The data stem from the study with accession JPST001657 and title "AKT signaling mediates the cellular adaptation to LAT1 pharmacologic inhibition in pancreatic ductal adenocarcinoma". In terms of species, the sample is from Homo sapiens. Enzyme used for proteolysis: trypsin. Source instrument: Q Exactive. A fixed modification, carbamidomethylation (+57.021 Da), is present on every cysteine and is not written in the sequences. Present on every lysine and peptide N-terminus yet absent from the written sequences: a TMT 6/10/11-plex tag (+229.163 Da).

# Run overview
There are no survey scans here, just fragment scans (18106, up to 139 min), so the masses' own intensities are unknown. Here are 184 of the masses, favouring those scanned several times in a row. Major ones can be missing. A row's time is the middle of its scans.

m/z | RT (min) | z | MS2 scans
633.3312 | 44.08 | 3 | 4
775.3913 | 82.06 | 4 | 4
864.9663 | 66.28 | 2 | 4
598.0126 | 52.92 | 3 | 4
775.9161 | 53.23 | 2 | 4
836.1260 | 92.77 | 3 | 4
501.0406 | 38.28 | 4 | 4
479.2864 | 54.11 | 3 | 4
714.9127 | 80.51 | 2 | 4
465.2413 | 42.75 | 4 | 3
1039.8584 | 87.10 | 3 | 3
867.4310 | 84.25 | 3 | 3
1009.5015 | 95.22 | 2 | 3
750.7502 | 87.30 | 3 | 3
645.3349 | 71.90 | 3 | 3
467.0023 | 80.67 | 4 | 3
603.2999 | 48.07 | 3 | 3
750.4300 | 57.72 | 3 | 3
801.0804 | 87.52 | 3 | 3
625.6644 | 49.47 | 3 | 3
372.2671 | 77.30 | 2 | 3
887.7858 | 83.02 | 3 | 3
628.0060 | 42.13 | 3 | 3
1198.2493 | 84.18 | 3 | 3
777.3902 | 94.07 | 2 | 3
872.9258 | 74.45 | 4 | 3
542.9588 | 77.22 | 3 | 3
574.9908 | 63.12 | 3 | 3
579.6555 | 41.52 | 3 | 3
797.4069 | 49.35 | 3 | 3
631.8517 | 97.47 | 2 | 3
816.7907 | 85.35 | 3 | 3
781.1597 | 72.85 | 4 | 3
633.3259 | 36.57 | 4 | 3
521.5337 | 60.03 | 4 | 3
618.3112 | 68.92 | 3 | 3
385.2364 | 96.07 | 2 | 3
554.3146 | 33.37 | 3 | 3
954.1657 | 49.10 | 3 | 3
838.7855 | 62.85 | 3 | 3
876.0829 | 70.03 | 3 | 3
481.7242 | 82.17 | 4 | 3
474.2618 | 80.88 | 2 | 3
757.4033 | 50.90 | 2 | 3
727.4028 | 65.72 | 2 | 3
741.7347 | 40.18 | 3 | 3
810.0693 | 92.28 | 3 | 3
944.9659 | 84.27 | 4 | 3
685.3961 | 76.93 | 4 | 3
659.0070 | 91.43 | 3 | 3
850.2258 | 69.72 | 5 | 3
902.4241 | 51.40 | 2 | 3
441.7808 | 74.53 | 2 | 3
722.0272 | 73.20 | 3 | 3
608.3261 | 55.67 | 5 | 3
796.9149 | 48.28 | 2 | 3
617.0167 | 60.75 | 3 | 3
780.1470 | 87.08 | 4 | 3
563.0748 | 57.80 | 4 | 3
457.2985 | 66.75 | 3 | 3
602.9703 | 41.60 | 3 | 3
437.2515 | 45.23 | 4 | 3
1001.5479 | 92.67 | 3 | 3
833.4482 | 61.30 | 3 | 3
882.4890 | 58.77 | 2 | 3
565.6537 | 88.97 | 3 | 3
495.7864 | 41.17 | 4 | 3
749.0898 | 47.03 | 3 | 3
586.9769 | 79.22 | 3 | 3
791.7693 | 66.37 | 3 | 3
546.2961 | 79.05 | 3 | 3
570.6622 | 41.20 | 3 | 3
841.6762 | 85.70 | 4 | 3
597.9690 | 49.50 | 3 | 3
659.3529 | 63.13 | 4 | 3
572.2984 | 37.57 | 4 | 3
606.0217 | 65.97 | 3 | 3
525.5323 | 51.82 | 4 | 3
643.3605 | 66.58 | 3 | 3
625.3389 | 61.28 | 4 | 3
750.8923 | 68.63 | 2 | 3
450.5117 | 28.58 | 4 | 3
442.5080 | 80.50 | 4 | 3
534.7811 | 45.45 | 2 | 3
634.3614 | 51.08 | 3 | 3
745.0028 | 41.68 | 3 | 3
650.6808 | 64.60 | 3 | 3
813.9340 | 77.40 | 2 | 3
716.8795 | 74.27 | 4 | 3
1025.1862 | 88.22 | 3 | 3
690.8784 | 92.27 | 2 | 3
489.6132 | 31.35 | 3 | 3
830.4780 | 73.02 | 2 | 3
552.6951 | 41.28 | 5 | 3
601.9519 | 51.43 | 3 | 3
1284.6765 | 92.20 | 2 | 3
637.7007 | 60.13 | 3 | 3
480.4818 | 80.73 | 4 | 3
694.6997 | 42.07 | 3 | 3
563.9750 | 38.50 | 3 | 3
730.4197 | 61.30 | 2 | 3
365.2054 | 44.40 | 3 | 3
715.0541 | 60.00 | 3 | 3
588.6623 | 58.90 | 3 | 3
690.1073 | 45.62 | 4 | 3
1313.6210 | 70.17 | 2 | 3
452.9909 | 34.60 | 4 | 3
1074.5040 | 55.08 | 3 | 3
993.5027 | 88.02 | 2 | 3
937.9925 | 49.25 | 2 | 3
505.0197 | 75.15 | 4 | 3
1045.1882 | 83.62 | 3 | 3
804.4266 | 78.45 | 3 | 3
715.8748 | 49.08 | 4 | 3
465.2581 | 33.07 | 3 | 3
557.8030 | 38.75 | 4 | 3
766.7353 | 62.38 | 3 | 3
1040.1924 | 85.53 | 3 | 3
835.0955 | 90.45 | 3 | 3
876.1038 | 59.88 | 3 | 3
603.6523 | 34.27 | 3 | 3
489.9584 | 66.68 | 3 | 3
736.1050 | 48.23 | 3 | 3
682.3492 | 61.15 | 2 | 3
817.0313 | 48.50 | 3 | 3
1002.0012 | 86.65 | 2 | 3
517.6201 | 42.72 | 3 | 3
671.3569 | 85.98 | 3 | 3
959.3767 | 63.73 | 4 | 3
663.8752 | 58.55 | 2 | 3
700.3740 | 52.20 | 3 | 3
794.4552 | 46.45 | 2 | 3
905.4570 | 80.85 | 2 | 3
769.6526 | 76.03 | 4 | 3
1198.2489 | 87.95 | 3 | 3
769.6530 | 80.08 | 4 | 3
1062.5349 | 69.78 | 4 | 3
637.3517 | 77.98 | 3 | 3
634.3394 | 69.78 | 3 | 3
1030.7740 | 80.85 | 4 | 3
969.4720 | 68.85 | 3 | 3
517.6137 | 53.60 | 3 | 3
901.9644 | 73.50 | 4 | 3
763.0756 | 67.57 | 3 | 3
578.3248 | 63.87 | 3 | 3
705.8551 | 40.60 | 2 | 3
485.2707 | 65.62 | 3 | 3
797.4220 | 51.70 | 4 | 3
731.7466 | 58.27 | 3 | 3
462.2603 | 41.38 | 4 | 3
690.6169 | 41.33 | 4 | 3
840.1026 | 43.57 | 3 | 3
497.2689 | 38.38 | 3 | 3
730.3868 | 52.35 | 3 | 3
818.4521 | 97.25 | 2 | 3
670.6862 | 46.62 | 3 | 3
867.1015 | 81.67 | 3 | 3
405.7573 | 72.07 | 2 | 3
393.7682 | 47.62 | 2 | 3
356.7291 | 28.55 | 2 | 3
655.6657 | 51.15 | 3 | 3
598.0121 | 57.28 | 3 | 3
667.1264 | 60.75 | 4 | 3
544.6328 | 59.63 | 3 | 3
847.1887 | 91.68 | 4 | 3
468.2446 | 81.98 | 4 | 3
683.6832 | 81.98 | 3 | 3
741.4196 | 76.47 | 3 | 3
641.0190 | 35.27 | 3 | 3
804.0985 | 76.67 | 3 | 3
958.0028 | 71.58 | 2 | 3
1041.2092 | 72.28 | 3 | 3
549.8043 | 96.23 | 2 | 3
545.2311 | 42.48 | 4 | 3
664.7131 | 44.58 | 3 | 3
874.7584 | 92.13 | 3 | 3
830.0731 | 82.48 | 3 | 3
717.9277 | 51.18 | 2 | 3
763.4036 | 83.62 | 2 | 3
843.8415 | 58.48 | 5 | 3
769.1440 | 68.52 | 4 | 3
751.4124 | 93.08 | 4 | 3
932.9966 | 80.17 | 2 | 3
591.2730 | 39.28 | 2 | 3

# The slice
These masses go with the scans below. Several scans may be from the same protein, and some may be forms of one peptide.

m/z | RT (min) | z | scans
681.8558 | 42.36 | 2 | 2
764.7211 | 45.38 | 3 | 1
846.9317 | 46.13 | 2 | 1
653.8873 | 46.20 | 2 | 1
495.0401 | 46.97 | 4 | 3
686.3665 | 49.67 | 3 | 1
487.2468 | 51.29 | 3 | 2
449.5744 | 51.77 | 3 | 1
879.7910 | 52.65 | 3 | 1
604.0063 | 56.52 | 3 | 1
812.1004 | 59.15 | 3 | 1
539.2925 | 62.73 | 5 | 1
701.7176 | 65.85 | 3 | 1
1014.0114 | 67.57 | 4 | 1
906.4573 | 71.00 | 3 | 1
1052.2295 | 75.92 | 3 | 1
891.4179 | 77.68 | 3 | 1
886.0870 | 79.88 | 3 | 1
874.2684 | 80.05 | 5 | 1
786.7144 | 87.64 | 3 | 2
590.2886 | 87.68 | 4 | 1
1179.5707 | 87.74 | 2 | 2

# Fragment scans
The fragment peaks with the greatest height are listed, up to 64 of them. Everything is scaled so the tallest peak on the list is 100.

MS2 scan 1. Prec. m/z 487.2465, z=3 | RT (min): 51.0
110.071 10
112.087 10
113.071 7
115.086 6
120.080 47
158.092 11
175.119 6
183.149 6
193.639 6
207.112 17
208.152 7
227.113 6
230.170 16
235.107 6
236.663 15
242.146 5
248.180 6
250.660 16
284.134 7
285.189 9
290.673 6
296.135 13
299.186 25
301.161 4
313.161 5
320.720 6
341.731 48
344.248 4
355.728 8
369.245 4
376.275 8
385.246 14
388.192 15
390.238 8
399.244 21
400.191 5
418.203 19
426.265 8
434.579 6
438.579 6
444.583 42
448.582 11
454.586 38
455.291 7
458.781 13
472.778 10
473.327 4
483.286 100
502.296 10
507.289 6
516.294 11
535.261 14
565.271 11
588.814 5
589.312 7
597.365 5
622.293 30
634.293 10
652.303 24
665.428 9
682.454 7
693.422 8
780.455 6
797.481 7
Fragment ions:
m/z 175.119: y1 +R
m/z 193.639: b1++ +R
m/z 250.660: b3++ +GG
m/z 597.365: b4 +P
m/z 299.186: b4++
m/z 355.728: b5++ +I
m/z 797.481: b6 +S
m/z 399.244: b6++
m/z 472.778: b7++ +F
m/z 158.092: y1-NH3
m/z 418.203: y4-H3PO4
m/z 565.271: y5-H3PO4
m/z 652.303: y6-H3PO4
m/z 426.265: b2-NH3
m/z 483.286: b3-NH3
m/z 242.146: b3-NH3++
m/z 290.673: b4-NH3++
m/z 693.422: b5-NH3
m/z 780.455: b6-NH3
m/z 390.238: b6-H2O++
m/z 507.289: b8-H3PO4++
m/z 454.586: parent-H3PO4+++
m/z 207.112: internal-SF-CO
m/z 235.107: internal-SF
m/z 112.087: Imm-R-NH3
m/z 120.080: Imm-F
m/z 230.170: whole tag
Call: RGGPISFS[Phospho]SSR - 40% or RGGPISFSSS[Phospho]R - 35% or RGGPISFSS[Phospho]SR - 20%
The doubt is over which residue is modified.

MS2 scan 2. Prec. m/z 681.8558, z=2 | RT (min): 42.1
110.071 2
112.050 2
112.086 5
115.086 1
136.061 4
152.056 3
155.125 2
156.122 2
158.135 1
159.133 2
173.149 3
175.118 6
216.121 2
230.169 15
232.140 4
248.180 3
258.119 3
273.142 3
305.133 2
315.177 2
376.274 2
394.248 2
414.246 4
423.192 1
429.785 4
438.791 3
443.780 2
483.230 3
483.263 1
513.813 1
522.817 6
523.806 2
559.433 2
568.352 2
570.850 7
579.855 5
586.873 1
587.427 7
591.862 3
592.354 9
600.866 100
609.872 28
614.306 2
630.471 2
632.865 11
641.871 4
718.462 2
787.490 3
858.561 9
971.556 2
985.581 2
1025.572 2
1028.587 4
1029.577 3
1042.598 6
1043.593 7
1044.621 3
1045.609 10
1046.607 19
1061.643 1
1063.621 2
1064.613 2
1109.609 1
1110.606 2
Fragment ions:
m/z 175.118: y1 +R
m/z 232.140: y2 +G
m/z 587.427: b1 +K
m/z 718.462: b2 +M
m/z 315.177: y3-CH4SO
m/z 414.246: y4-CH4SO
m/z 787.490: b3-H3PO4
m/z 443.780: b4-H3PO4++
m/z 559.433: a1
m/z 632.865: parent-H3PO4++
m/z 112.086: Imm-R-NH3
m/z 230.169: whole tag
Call: KMS[Phospho]VM[Oxidation]GR - 90%

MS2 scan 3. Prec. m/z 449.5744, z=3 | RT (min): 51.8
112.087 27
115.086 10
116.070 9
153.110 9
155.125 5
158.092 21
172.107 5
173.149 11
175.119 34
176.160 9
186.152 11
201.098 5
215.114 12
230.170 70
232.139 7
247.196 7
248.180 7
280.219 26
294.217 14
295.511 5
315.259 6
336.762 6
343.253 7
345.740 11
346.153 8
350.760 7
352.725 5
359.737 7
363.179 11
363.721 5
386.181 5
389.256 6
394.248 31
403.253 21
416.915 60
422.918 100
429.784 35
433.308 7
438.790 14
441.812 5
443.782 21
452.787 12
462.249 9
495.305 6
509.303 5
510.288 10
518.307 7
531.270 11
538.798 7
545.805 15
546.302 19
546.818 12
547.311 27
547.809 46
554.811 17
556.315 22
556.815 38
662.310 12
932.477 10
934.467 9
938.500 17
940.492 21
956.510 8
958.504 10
Fragment ions:
m/z 175.119: y1 +R
m/z 232.139: y2 +G
m/z 363.179: y3 +M
m/z 462.249: y4 +V
m/z 294.217: b1++ +K
m/z 359.737: b2++ +M
m/z 158.092: y1-NH3
m/z 215.114: y2-NH3
m/z 346.153: y3-NH3
m/z 531.270: y5-H3PO4
m/z 662.310: y6-H3PO4
m/z 394.248: b3-H3PO4++
m/z 443.782: b4-H3PO4++
m/z 509.303: b5-H3PO4++
m/z 416.915: parent-H3PO4+++
m/z 112.087: Imm-R-NH3
m/z 230.170: whole tag
Call: KMS[Phospho]VMGR - 99%

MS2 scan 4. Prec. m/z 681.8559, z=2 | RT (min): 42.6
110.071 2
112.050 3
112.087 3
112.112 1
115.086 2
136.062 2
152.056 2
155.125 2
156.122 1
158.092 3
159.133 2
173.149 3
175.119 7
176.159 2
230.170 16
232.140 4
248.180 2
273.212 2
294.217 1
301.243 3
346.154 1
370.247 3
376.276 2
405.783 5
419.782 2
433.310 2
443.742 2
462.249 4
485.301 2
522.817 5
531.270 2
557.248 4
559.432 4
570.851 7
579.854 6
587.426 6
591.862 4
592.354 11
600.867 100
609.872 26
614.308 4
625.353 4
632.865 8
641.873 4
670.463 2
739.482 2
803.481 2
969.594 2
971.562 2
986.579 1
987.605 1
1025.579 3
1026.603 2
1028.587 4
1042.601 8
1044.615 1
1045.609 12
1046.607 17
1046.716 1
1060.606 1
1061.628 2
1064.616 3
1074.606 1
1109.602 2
Same precursor as scan 2. A modification may sit on another residue here, which would move the fragments between the two sites. Shared peaks include scan 2's b1, y1 and y2.
Fragment ions:
m/z 175.119: y1 +R
m/z 232.140: y2 +G
m/z 462.249: y4 +VM
m/z 587.426: b1 +K
m/z 158.092: y1-NH3
m/z 346.154: y3-NH3
m/z 531.270: y5-H3PO4
m/z 670.463: b2-CH4SO
m/z 803.481: b3-H3PO4
m/z 559.432: a1
m/z 632.865: parent-H3PO4++
m/z 112.087: Imm-R-NH3
m/z 230.170: whole tag
Call: KM[Oxidation]S[Phospho]VMGR - 90%

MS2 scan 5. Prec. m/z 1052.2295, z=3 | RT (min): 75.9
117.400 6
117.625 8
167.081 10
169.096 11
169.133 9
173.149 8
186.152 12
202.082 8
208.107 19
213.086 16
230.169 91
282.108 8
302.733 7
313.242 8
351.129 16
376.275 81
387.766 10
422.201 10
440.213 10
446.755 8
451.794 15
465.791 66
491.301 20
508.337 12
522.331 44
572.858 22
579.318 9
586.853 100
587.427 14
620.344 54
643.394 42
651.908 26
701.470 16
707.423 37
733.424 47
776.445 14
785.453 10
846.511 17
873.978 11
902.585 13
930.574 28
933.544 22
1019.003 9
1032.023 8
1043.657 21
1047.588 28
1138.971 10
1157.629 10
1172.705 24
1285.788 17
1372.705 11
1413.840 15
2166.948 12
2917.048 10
Fragment ions:
m/z 376.275: y1 +K
m/z 491.301: y2 +D
m/z 620.344: y3 +E
m/z 733.424: y4 +L
m/z 846.511: y5 +L
m/z 933.544: y6 +S
m/z 1047.588: y7 +N
m/z 587.427: b1 +K
m/z 701.470: b2 +N
m/z 930.574: b4 +TQ
m/z 465.791: b4++
m/z 1043.657: b5 +I
m/z 522.331: b5++
m/z 1172.705: b6 +E
m/z 586.853: b6++
m/z 1285.788: b7 +L
m/z 643.394: b7++
m/z 1413.840: b8 +Q
m/z 707.423: b8++
m/z 1157.629: y8-H2O
m/z 579.318: y8-H2O++
m/z 1372.705: y10-NH3
m/z 785.453: b10-H3PO4++
m/z 902.585: a4
m/z 202.082: internal-NS
m/z 213.086: internal-PD
m/z 440.213: internal-PDVQ
m/z 230.169: whole tag
Call: KNTQIELQSS[Phospho]PDVQNSLLEDK as its M+1 isotope - 80% or KNTQIELQS[Phospho]SPDVQNSLLEDK as its M+1 isotope - 15%
The doubt is over which residue is modified.

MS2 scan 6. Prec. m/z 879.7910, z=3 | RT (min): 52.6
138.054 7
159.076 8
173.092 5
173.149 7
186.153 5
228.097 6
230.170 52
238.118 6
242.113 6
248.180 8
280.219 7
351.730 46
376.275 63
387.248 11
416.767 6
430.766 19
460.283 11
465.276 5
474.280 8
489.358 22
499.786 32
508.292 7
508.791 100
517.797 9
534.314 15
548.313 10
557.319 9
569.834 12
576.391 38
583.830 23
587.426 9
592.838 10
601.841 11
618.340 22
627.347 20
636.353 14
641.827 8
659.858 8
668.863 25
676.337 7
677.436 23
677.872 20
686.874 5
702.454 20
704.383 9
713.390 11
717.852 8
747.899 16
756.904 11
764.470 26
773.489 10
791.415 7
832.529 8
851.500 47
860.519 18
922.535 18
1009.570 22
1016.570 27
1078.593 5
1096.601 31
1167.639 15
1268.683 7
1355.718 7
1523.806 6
Fragment ions:
m/z 376.275: y1 +K
m/z 489.358: y2 +L
m/z 576.391: y3 +S
m/z 677.436: y4 +T
m/z 764.470: y5 +S
m/z 851.500: y6 +S
m/z 922.535: y7 +A
m/z 1009.570: y8 +S
m/z 1096.601: y9 +S
m/z 1167.639: y10 +A
m/z 1268.683: y11 +T
m/z 1355.718: y12 +S
m/z 1523.806: y14 +PA
m/z 587.426: b1 +K
m/z 702.454: b2 +D
m/z 351.730: b2++
m/z 773.489: b3 +A
m/z 387.248: b3++
m/z 860.519: b4 +S
m/z 430.766: b4++
m/z 474.280: b5++ +S
m/z 641.827: b8++ +S[Phospho]PA
m/z 1078.593: y9-H2O
m/z 465.276: b5-H2O++
m/z 1016.570: b6-H3PO4
m/z 508.791: b6-H3PO4++
m/z 557.319: b7-H3PO4++
m/z 592.838: b8-H3PO4++
m/z 636.353: b9-H3PO4++
m/z 676.337: b9-H2O++
m/z 686.874: b10-H3PO4++
m/z 832.529: a4
m/z 159.076: internal-AS
m/z 173.092: internal-TA
m/z 230.170: whole tag
Call: KDASSS[Phospho]PASTASSASSTSLK - 85% or KDASS[Phospho]SPASTASSASSTSLK - 15%
The doubt is over which residue is modified.

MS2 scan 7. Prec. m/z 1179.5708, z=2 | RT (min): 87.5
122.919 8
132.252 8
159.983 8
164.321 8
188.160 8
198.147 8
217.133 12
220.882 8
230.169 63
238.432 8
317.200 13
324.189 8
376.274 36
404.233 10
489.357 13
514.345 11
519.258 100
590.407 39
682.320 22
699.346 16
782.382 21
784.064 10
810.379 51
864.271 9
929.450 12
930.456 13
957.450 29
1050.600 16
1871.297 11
Fragment ions:
m/z 376.274: y1 +K
m/z 489.357: y2 +L
m/z 590.407: y3 +T
m/z 1050.600: y7
m/z 317.200: b1 +S
m/z 404.233: b2 +S
m/z 519.258: b3 +D
m/z 682.320: b4 +Y
m/z 810.379: b5 +Q
m/z 957.450: b6 +F
m/z 782.382: a5
m/z 929.450: a6
m/z 230.169: whole tag
m/z 930.456: a6 iso1
Call: SSDYQFPSS[Phospho]PFTDTLK - 80% or SSDYQFPS[Phospho]SPFTDTLK - 20%
The doubt is over which residue is modified.

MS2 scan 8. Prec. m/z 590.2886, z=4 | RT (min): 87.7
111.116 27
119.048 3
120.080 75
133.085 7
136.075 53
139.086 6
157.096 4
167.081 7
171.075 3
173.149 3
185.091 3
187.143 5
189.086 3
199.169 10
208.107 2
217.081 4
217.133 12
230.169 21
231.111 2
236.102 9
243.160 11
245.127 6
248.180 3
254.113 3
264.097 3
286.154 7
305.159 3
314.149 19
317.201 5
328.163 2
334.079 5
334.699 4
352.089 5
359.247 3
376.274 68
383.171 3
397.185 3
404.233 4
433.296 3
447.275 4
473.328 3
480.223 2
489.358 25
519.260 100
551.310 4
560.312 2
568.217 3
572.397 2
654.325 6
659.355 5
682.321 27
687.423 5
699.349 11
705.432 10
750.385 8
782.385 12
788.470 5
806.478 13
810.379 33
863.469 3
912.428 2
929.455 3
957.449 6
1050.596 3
Fragment ions:
m/z 376.274: y1 +K
m/z 489.358: y2 +L
m/z 705.432: y4 +DT
m/z 806.478: y5 +T
m/z 1050.596: y7 +PF
m/z 317.201: b1 +S
m/z 404.233: b2 +S
m/z 519.260: b3 +D
m/z 682.321: b4 +Y
m/z 810.379: b5 +Q
m/z 957.449: b6 +F
m/z 359.247: y1-NH3
m/z 572.397: y3-H2O
m/z 687.423: y4-H2O
m/z 788.470: y5-H2O
m/z 560.312: y8-H3PO4++
m/z 654.325: a4
m/z 782.385: a5
m/z 929.455: a6
m/z 157.096: internal-PS-CO
m/z 167.081: internal-PS-H2O
m/z 185.091: internal-PS
m/z 189.086: internal-TD-CO
m/z 217.081: internal-TD
m/z 217.133: internal-FP-CO
m/z 245.127: internal-FP
m/z 334.079: internal-PSS[Phospho]-H2O
m/z 352.089: internal-PSS[Phospho]
m/z 120.080: Imm-F
m/z 136.075: Imm-Y
m/z 230.169: whole tag
Call: SSDYQFPSS[Phospho]PFTDTLK - 95% or SSDYQFPS[Phospho]SPFTDTLK - 5%
The doubt is over which residue is modified.

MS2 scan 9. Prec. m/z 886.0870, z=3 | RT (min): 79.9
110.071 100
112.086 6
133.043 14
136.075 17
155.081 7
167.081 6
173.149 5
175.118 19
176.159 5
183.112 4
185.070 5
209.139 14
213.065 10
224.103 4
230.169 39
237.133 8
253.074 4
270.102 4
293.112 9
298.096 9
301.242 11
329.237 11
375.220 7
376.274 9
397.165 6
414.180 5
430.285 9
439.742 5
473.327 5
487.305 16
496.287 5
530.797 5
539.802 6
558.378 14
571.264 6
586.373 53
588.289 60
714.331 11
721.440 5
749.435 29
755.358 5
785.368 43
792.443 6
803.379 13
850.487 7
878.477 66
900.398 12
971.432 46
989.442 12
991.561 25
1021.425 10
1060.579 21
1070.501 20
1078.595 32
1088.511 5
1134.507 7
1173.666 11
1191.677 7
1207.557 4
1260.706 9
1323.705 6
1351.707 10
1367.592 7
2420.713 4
Fragment ions:
m/z 175.118: y1 +R
m/z 588.289: y5
m/z 329.237: b1 +V
m/z 430.285: b2 +T
m/z 487.305: b3 +G
m/z 586.373: b4 +V
m/z 749.435: b5 +Y
m/z 878.477: b6 +E
m/z 991.561: b7 +L
m/z 1078.595: b8 +S
m/z 1191.677: b9 +L
m/z 1351.707: b10 +C
m/z 571.264: y5-NH3
m/z 714.331: y7-H3PO4
m/z 785.368: y8-H3PO4
m/z 900.398: y9-H3PO4
m/z 971.432: y10-H3PO4
m/z 1070.501: y11-H3PO4
m/z 1207.557: y12-H3PO4
m/z 1367.592: y13-H3PO4
m/z 1060.579: b8-H2O
m/z 1173.666: b9-H2O
m/z 301.242: a1
m/z 558.378: a4
m/z 721.440: a5
m/z 850.487: a6
m/z 1323.705: a10
m/z 155.081: internal-PG
m/z 209.139: internal-HV-CO
m/z 237.133: internal-HV
m/z 270.102: internal-CH-CO
m/z 293.112: internal-YE
m/z 298.096: internal-CH
m/z 397.165: internal-CHV
m/z 414.180: internal-PGMQ
m/z 110.071: Imm-H
m/z 112.086: Imm-R-NH3
m/z 133.043: Imm-C(cam)
m/z 136.075: Imm-Y
m/z 230.169: whole tag
Call: VTGVYELSLCHVADAGS[Phospho]PGMQR - 99%

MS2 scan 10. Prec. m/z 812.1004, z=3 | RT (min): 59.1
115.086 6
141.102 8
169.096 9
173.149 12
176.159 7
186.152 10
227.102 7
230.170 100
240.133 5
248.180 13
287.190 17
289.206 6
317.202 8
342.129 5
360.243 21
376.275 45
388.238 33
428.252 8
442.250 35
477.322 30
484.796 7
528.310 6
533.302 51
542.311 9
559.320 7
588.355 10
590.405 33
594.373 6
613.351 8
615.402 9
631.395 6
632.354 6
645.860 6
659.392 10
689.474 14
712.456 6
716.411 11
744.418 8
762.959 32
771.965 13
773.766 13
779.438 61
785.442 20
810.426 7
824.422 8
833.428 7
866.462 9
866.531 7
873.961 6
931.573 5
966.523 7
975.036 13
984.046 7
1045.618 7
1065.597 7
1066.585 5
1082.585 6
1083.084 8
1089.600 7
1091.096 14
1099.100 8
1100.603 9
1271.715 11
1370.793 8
Fragment ions:
m/z 376.275: y1 +K
m/z 477.322: y2 +T
m/z 590.405: y3 +L
m/z 689.474: y4 +V
m/z 931.573: y6 +NQ
m/z 1045.618: y7 +N
m/z 1271.715: y9 +PE
m/z 287.190: b1 +G
m/z 388.238: b2 +T
m/z 542.311: b4 +PG
m/z 613.351: b5 +A
m/z 442.250: b8++ +GGR
m/z 975.036: y17-H3PO4++
m/z 866.462: b8-NH3
m/z 1065.597: b10-H3PO4
m/z 533.302: b10-H3PO4++
m/z 824.422: b15-H3PO4++
m/z 873.961: b16-H3PO4++
m/z 360.243: a2
m/z 779.438: parent-H3PO4+++
m/z 227.102: internal-PE
m/z 230.170: whole tag
Call: GTPGAGGRLS[Phospho]PENNQVLTK - 85%

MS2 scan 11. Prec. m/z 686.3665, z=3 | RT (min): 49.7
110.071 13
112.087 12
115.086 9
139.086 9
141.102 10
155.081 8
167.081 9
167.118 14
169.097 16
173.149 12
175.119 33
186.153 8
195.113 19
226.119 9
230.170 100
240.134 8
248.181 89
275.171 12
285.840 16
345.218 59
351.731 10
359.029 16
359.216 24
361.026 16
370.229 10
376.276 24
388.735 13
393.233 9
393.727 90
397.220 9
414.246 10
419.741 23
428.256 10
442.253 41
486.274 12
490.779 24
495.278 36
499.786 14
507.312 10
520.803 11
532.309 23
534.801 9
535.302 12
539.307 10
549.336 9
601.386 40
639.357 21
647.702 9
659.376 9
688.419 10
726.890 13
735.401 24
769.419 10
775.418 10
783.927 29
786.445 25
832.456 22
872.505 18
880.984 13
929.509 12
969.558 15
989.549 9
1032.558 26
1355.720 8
Fragment ions:
m/z 376.276: y1 +K
m/z 601.386: y3 +PQ
m/z 688.419: y4 +S
m/z 872.505: y6 +PS
m/z 969.558: y7 +P
m/z 351.731: b2++ +DK
m/z 989.549: b5-H3PO4
m/z 495.278: b5-H3PO4++
m/z 230.170: whole tag
Call: DKMSS[Phospho]PPSSPQK as its M+1 isotope - 60% or DKMS[Phospho]SPPSSPQK as its M+1 isotope - 20%
The doubt is over which residue is modified.

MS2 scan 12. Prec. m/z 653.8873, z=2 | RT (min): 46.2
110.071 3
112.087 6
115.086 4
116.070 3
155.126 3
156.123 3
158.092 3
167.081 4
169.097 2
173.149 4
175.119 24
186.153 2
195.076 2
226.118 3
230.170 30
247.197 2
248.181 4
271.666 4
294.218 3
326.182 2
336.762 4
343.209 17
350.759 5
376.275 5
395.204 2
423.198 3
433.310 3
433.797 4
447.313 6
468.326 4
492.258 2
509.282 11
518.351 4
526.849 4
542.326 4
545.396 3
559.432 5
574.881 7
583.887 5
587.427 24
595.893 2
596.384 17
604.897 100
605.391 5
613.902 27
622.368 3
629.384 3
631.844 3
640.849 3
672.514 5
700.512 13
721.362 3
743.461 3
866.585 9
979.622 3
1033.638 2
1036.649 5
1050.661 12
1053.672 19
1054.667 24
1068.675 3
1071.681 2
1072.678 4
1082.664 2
Fragment ions:
m/z 175.119: y1 +R
m/z 343.209: y3 +PA
m/z 587.427: b1 +K
m/z 700.512: b2 +L
m/z 158.092: y1-NH3
m/z 326.182: y3-NH3
m/z 509.282: y5-H3PO4
m/z 622.368: y6-H3PO4
m/z 866.585: b4-H3PO4
m/z 433.797: b4-H3PO4++
m/z 559.432: a1
m/z 672.514: a2
m/z 604.897: parent-H3PO4++
m/z 169.097: internal-PA
m/z 112.087: Imm-R-NH3
m/z 230.170: whole tag
Call: KLPS[Phospho]PAR - 98%

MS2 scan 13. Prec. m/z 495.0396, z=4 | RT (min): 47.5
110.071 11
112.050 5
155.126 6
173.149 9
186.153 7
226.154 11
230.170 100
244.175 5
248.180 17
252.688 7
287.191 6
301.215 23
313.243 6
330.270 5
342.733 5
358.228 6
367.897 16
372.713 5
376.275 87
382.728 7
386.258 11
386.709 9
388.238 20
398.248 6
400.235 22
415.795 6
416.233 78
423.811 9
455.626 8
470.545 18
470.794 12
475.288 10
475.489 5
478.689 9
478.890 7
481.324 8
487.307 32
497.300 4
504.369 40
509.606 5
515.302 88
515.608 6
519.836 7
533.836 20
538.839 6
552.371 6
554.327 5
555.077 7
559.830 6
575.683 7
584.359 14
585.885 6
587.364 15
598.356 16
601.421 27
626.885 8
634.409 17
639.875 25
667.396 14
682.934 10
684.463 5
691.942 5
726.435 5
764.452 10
Fragment ions: -
Call: none found

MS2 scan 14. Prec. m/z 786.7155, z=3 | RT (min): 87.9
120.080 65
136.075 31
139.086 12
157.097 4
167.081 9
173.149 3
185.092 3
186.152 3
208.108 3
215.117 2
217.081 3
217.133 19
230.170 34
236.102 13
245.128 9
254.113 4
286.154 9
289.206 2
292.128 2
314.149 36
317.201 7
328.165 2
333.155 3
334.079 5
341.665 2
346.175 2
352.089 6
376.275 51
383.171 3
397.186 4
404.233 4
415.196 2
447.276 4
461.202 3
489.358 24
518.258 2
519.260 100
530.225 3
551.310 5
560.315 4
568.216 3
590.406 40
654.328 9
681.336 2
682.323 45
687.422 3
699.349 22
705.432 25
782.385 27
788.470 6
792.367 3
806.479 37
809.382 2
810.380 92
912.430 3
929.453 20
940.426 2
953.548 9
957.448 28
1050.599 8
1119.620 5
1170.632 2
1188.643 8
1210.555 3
The same neutral mass as scan 8, at another charge and at about the same time. The peaks in common include that scan's b4, b5, b6, y1, y2, y4, y5 and y7.
Fragment ions:
m/z 376.275: y1 +K
m/z 489.358: y2 +L
m/z 590.406: y3 +T
m/z 705.432: y4 +D
m/z 806.479: y5 +T
m/z 953.548: y6 +F
m/z 1050.599: y7 +P
m/z 317.201: b1 +S
m/z 404.233: b2 +S
m/z 519.260: b3 +D
m/z 682.323: b4 +Y
m/z 810.380: b5 +Q
m/z 957.448: b6 +F
m/z 687.422: y4-H2O
m/z 788.470: y5-H2O
m/z 1119.620: y8-H3PO4
m/z 560.315: y8-H3PO4++
m/z 792.367: b5-H2O
m/z 940.426: b6-NH3
m/z 1210.555: b9-H3PO4
m/z 289.206: a1
m/z 654.328: a4
m/z 782.385: a5
m/z 929.453: a6
m/z 157.097: internal-PS-CO
m/z 167.081: internal-PS-H2O
m/z 185.092: internal-PS
m/z 217.081: internal-TD
m/z 217.133: internal-FP-CO
m/z 245.128: internal-FP
m/z 292.128: internal-YQ
m/z 328.165: internal-PFT-H2O
m/z 334.079: internal-PSS[Phospho]-H2O
m/z 346.175: internal-PFT
m/z 352.089: internal-PSS[Phospho]
m/z 461.202: internal-PFTD
m/z 120.080: Imm-F
m/z 136.075: Imm-Y
m/z 230.170: whole tag
Call: SSDYQFPSS[Phospho]PFTDTLK - 95%

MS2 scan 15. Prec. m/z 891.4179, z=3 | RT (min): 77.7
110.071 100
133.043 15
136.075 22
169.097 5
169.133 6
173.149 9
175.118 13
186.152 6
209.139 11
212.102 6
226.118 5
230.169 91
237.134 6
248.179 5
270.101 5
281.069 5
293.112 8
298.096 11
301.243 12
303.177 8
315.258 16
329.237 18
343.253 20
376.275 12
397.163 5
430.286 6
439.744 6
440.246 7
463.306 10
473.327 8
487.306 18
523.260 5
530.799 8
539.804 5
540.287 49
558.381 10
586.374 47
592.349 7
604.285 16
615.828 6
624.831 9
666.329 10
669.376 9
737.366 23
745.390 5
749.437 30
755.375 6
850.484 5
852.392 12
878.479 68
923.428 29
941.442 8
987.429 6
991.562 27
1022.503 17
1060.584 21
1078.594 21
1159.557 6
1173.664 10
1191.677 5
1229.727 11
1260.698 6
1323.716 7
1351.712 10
Relative to scan 9, the neutral mass is about 15.99 Da heavier. The peaks in common include scan 9's b4, b5, b6, b7, b8, b9, b10 and y1. Moved by the same mass: scan 9's y5 to 604.285.
Fragment ions:
m/z 175.118: y1 +R
m/z 303.177: y2 +Q
m/z 604.285: y5 +PGM[Oxidation]
m/z 329.237: b1 +V
m/z 430.286: b2 +T
m/z 487.306: b3 +G
m/z 586.374: b4 +V
m/z 749.437: b5 +Y
m/z 878.479: b6 +E
m/z 991.562: b7 +L
m/z 1078.594: b8 +S
m/z 1191.677: b9 +L
m/z 1351.712: b10 +C
m/z 540.287: y5-CH4SO
m/z 987.429: y10-H3PO4
m/z 1060.584: b8-H2O
m/z 1173.664: b9-H2O
m/z 301.243: a1
m/z 558.381: a4
m/z 850.484: a6
m/z 1323.716: a10
m/z 209.139: internal-HV-CO
m/z 237.134: internal-HV
m/z 270.101: internal-CH-CO
m/z 293.112: internal-YE
m/z 298.096: internal-CH
m/z 397.163: internal-CHV
m/z 110.071: Imm-H
m/z 133.043: Imm-C(cam)
m/z 136.075: Imm-Y
m/z 230.169: whole tag
Call: VTGVYELSLCHVADAGS[Phospho]PGM[Oxidation]QR - 99%

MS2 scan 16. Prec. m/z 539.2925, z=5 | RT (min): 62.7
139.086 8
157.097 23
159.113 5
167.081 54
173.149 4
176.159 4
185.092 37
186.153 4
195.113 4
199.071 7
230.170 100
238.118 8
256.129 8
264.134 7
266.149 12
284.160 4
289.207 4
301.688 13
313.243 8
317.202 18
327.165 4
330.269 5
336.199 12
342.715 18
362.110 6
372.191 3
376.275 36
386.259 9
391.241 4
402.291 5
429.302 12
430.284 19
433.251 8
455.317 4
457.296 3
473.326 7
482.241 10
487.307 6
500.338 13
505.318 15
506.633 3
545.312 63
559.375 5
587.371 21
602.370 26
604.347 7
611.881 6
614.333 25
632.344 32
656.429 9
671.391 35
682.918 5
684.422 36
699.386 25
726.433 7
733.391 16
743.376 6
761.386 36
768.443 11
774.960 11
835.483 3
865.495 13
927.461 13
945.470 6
Fragment ions:
m/z 376.275: y1 +K
m/z 505.318: y2 +E
m/z 602.370: y3 +P
m/z 301.688: y3++
m/z 482.241: y6++ +PPS[Phospho]
m/z 317.202: b1 +S
m/z 430.284: b2 +L
m/z 545.312: b3 +D
m/z 632.344: b4 +S
m/z 761.386: b5 +E
m/z 945.470: b7 +PS
m/z 487.307: y2-H2O
m/z 671.391: y4-H3PO4
m/z 336.199: y4-H3PO4++
m/z 768.443: y5-H3PO4
m/z 865.495: y6-H3PO4
m/z 433.251: y6-H3PO4++
m/z 611.881: y7-H3PO4++
m/z 682.918: y9-H3PO4++
m/z 726.433: y10-H3PO4++
m/z 774.960: y11-H3PO4++
m/z 614.333: b4-H2O
m/z 743.376: b5-H2O
m/z 927.461: b7-H2O
m/z 289.207: a1
m/z 402.291: a2
m/z 604.347: a4
m/z 733.391: a5
m/z 157.097: internal-PS-CO
m/z 167.081: internal-PS-H2O
m/z 185.092: internal-PS
m/z 195.113: internal-PP
m/z 238.118: internal-PSA-H2O
m/z 256.129: internal-PSA
m/z 266.149: internal-PSV-H2O
m/z 284.160: internal-PSV
m/z 327.165: internal-PSAA
m/z 362.110: internal-PPS[Phospho]
m/z 429.302: internal-AK
m/z 455.317: internal-KP
m/z 500.338: internal-AAK
m/z 587.371: internal-SAAK
m/z 684.422: internal-PSAAK
m/z 230.170: whole tag
Call: SLDSEPSVPSAAKPPS[Phospho]PEK as its M+2 isotope - 99%

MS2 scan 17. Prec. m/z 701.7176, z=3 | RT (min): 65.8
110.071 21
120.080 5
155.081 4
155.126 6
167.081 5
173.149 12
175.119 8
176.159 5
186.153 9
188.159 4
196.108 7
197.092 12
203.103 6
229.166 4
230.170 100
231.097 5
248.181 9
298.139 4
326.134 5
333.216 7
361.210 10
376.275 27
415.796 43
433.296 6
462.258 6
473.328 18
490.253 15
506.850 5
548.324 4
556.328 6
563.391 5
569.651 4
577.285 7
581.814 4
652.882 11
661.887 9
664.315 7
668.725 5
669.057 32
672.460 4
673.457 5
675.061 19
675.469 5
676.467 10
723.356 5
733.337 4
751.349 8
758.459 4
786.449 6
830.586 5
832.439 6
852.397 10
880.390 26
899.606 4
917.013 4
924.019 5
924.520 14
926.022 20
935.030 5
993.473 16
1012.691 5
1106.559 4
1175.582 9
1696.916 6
Fragment ions: -
Call: unknown

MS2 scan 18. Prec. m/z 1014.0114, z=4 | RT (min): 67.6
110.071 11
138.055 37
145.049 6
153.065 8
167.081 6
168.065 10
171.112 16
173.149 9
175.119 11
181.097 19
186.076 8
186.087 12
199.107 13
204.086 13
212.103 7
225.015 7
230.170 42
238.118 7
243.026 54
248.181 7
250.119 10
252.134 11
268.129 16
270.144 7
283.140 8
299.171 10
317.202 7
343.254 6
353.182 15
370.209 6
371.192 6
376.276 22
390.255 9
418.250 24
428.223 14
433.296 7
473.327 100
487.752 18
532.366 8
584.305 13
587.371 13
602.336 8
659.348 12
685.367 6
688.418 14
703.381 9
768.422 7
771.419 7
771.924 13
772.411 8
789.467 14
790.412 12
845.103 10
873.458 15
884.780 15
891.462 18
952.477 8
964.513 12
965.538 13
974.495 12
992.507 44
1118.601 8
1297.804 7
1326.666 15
Fragment ions:
m/z 376.276: y1 +K
m/z 473.327: y2 +P
m/z 587.371: y3 +N
m/z 688.418: y4 +T
m/z 789.467: y5 +T
m/z 1118.601: y8 +SNQ
m/z 317.202: b1 +S
m/z 418.250: b2 +T
m/z 602.336: b4 +PS
m/z 703.381: b5 +T
m/z 790.412: b6 +S
m/z 891.462: b7 +T
m/z 992.507: b8 +T
m/z 685.367: b5-H2O
m/z 873.458: b7-H2O
m/z 974.495: b8-H2O
m/z 390.255: a2
m/z 964.513: a8
m/z 252.134: internal-PTA-H2O
m/z 270.144: internal-PTA
m/z 283.140: internal-PGQ
m/z 299.171: internal-LGQ
m/z 370.209: internal-GQLA
m/z 371.192: internal-TPTA
m/z 584.305: internal-PTSLGQ
m/z 230.170: whole tag
Call: STPSTSTTPTATQPTSLGQLAVQS[Phospho]PGQSNQTTNPK as its M+1 isotope - 40% or STPSTSTTPT[Phospho]ATQPTSLGQLAVQSPGQSNQTTNPK as its M+1 isotope - 10% or STPSTSTTPTATQPTS[Phospho]LGQLAVQSPGQSNQTTNPK as its M+1 isotope - 10% or STPSTSTTPTAT[Phospho]QPTSLGQLAVQSPGQSNQTTNPK as its M+1 isotope - 10%
The doubt is over which residue is modified.

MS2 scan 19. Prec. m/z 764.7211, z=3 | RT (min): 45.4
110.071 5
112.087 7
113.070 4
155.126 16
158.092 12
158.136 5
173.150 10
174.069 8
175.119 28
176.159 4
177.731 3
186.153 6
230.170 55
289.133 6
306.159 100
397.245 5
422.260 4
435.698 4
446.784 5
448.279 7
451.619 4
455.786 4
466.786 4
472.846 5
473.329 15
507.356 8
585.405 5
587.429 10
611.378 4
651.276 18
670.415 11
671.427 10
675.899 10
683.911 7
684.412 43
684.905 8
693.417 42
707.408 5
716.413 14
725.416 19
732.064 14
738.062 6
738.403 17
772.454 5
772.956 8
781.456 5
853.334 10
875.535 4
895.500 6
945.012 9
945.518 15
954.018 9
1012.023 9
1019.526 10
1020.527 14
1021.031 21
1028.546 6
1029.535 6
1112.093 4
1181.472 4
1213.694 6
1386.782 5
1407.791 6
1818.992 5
Fragment ions:
m/z 175.119: y1 +R
m/z 306.159: y2 +M
m/z 651.276: y5 +TED
m/z 853.334: y7 +SD
m/z 1181.472: y11
m/z 587.429: b1 +K
m/z 472.846: b2++ +K
m/z 158.092: y1-NH3
m/z 289.133: y2-NH3
m/z 507.356: b3-H3PO4++
m/z 585.405: b5-H3PO4++
m/z 671.427: b7-H3PO4++
m/z 772.454: b9-H3PO4++
m/z 945.012: b12-H3PO4++
m/z 732.064: parent-H3PO4+++
m/z 112.087: Imm-R-NH3
m/z 230.170: whole tag
m/z 772.956: b9-H3PO4++ iso1
m/z 945.518: b12-H3PO4++ iso1
Call: KKS[Phospho]VGGDSDTEDMR - 99%

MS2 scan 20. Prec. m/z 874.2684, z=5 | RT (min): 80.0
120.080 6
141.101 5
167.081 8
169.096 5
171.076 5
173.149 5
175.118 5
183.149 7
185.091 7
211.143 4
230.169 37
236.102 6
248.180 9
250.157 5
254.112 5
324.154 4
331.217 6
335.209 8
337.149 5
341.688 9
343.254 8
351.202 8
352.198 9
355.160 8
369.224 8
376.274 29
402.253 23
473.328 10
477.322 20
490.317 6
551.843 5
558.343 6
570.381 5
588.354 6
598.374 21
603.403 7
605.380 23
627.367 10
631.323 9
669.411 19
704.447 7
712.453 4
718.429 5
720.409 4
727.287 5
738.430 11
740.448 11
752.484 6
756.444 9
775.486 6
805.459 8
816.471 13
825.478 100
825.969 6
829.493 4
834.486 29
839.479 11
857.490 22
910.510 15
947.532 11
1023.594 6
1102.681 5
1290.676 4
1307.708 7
Fragment ions:
m/z 376.274: y1 +K
m/z 477.322: y2 +T
m/z 605.380: y3 +Q
m/z 704.447: y4 +V
m/z 775.486: y5 +A
m/z 947.532: y7 +GD
m/z 331.217: b1 +T
m/z 402.253: b2 +A
m/z 598.374: b4 +PV
m/z 669.411: b5 +A
m/z 756.444: b6 +S
m/z 857.490: b7 +T
m/z 588.354: y3-NH3
m/z 738.430: b6-H2O
m/z 839.479: b7-H2O
m/z 570.381: a4
m/z 829.493: a7
m/z 324.154: internal-PEP
m/z 752.484: internal-PPTKV
m/z 230.169: whole tag
Call: TAPVASTPSSTPIPALS[Phospho]PPTKVPEPNENVGDAVQTK as its M+2 isotope - 25% or TAPVASTPSSTPIPALS[Phospho]PPTKVPEPNEN[Deamidated]VGDAVQTK as its M+1 isotope - 20% or TAPVASTPSST[Phospho]PIPALSPPTKVPEPNENVGDAVQTK as its M+2 isotope - 20% or TAPVASTPS[Phospho]STPIPALSPPTKVPEPNENVGDAVQTK as its M+2 isotope - 5%

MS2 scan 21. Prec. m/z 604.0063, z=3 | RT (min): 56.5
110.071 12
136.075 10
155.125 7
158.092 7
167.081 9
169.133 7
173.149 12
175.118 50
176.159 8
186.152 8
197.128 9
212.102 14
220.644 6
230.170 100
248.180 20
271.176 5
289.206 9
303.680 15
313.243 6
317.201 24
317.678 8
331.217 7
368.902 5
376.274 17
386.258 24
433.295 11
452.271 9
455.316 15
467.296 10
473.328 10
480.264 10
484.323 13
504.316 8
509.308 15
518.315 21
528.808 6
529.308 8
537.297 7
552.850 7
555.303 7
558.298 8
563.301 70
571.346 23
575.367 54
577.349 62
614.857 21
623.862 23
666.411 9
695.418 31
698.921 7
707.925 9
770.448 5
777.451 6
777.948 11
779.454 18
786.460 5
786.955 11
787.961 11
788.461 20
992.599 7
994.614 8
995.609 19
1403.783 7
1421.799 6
Fragment ions:
m/z 175.118: y1 +R
m/z 484.323: y4 +PVI
m/z 695.418: y6 +PN
m/z 575.367: y8++ +PK
m/z 317.201: b1 +S
m/z 480.264: b2 +Y
m/z 558.298: b5++ +T[Phospho]PK
m/z 158.092: y1-NH3
m/z 271.176: y2-NH3
m/z 467.296: y4-NH3
m/z 563.301: b3-H3PO4
m/z 509.308: b5-H3PO4++
m/z 614.857: b7-H3PO4++
m/z 289.206: a1
m/z 452.271: a2
m/z 571.346: parent-H3PO4+++
m/z 666.411: internal-PKPN
m/z 136.075: Imm-Y
m/z 230.170: whole tag
Call: SYT[Phospho]PKPNPVIR - 99%

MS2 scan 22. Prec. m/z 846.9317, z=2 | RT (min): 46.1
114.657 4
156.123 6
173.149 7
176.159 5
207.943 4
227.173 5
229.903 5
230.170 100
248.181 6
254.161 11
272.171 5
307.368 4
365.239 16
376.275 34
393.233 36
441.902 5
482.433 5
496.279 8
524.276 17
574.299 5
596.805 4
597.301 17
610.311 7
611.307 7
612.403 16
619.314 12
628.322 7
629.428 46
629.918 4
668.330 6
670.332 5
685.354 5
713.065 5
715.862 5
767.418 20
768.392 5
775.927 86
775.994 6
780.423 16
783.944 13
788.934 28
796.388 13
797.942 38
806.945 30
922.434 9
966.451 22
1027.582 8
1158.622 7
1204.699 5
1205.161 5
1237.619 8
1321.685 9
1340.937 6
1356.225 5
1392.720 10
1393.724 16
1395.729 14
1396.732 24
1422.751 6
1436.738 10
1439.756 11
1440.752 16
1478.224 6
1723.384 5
Fragment ions:
m/z 376.275: y1 +K
m/z 629.428: y3 +PR
m/z 393.233: b1 +Y
m/z 524.276: b2 +M
m/z 611.307: b3 +S
m/z 668.330: b4 +G
m/z 796.388: b5 +Q
m/z 612.403: y3-NH3
m/z 966.451: b7-H3PO4
m/z 610.311: b9-H3PO4++
m/z 365.239: a1
m/z 496.279: a2
m/z 768.392: a5
m/z 797.942: parent-H3PO4++
m/z 230.170: whole tag
Call: YMSGQTS[Phospho]PRK - 98%

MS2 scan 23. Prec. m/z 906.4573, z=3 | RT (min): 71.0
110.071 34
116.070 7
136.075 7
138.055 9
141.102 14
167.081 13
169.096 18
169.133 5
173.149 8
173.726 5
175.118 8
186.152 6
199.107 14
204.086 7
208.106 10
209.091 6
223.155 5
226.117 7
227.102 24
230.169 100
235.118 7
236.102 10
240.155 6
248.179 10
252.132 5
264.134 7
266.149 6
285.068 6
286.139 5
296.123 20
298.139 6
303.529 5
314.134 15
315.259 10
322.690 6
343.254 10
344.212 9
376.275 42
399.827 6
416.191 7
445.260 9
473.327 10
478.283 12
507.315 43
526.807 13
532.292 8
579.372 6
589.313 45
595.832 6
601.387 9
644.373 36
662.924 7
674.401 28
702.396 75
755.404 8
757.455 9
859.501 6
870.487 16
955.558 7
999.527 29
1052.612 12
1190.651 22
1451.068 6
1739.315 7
Fragment ions:
m/z 376.275: y1 +K
m/z 507.315: y2 +M
m/z 644.373: y3 +H
m/z 322.690: y3++
m/z 757.455: y4 +L
m/z 955.558: y6 +PT
m/z 478.283: y6++
m/z 1052.612: y7 +P
m/z 526.807: y7++
m/z 344.212: b1 +N
m/z 445.260: b2 +T
m/z 532.292: b3 +S
m/z 589.313: b4 +G
m/z 702.396: b5 +L
m/z 870.487: b7 +PA
m/z 999.527: b8 +E
m/z 674.401: a5
m/z 141.102: internal-PA-CO
m/z 169.096: internal-PA
m/z 199.107: internal-PT
m/z 209.091: internal-EP-H2O
m/z 227.102: internal-EP
m/z 296.123: internal-PES-H2O
m/z 298.139: internal-PAE
m/z 314.134: internal-PES
m/z 110.071: Imm-H
m/z 230.169: whole tag
Call: NTSGLPAEPESVSS[Phospho]PPTLHMK - 65% or NTSGLPAEPES[Phospho]VSSPPTLHMK - 15% or NTSGLPAEPESVS[Phospho]SPPTLHMK - 15%
The doubt is over which residue is modified.

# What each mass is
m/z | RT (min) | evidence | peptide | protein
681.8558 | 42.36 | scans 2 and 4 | KMS[Phospho]VM[Oxidation]GR | POGZ
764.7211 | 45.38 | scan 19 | KKS[Phospho]VGGDSDTEDMR | TASOR
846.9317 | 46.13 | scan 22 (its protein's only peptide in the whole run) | YMSGQTS[Phospho]PRK | RABGEF1 (rests on one peptide)
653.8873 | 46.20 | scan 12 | KLPS[Phospho]PAR | KIF1A
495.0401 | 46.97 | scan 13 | no label | -
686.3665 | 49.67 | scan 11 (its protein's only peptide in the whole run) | DKMSS[Phospho]PPSSPQK as its M+1 isotope (site uncertain) | FNDC3A (rests on one peptide)
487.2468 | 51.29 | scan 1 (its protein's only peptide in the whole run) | RGGPISFS[Phospho]SSR (site uncertain) | MYH10 (rests on one peptide)
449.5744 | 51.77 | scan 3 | KMS[Phospho]VMGR | POGZ
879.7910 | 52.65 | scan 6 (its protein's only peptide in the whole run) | KDASSS[Phospho]PASTASSASSTSLK (site uncertain) | TLE1 (rests on one peptide)
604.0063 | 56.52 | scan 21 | SYT[Phospho]PKPNPVIR | MGA
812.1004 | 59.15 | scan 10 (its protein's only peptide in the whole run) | GTPGAGGRLS[Phospho]PENNQVLTK | TAF12 (rests on one peptide)
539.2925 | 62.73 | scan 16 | SLDSEPSVPSAAKPPS[Phospho]PEK as its M+2 isotope | POGZ
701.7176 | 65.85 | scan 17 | no label | -
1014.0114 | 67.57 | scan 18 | STPSTSTTPTATQPTSLGQLAVQS[Phospho]PGQSNQTTNPK as its M+1 isotope (only a guess) | POGZ, if the peptide is right
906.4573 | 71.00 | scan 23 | NTSGLPAEPESVSS[Phospho]PPTLHMK (site uncertain) | MGA
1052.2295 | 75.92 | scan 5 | KNTQIELQSS[Phospho]PDVQNSLLEDK as its M+1 isotope (site uncertain) | TASOR
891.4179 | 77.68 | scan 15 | VTGVYELSLCHVADAGS[Phospho]PGM[Oxidation]QR | KIF1A
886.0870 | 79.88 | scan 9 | VTGVYELSLCHVADAGS[Phospho]PGMQR | KIF1A
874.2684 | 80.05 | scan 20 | TAPVASTPSSTPIPALS[Phospho]PPTKVPEPNENVGDAVQTK as its M+2 isotope (only a guess) | POGZ, if the peptide is right
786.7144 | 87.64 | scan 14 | SSDYQFPSS[Phospho]PFTDTLK | TASOR
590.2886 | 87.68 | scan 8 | SSDYQFPSS[Phospho]PFTDTLK (site uncertain) | TASOR
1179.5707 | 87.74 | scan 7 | SSDYQFPSS[Phospho]PFTDTLK (site uncertain) | TASOR

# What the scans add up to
- Scans 2, 3, 4 and 16: 2 peptides of Pogo transposable element with ZNF domain (POGZ, Q7Z3K3). These scans cover residues 410-428 and 744-750 of its 1410 residues. Scans 18 and 20 may belong here too.
- Scans 5, 7, 8, 14 and 19: 3 peptides of Protein TASOR (TASOR, Q9UK61). These scans cover residues 692-705, 971-986 and 1543-1563 of its 1670 residues.
- Scans 9, 12 and 15: 2 peptides of Kinesin-like protein KIF1A (KIF1A, Q12756). These scans cover residues 1321-1342 and 1545-1551 of its 1690 residues.
- Scans 21 and 23: 2 peptides of MAX gene-associated protein (MGA, Q8IWI9). These scans cover residues 1211-1221 and 2950-2970 of its 3065 residues.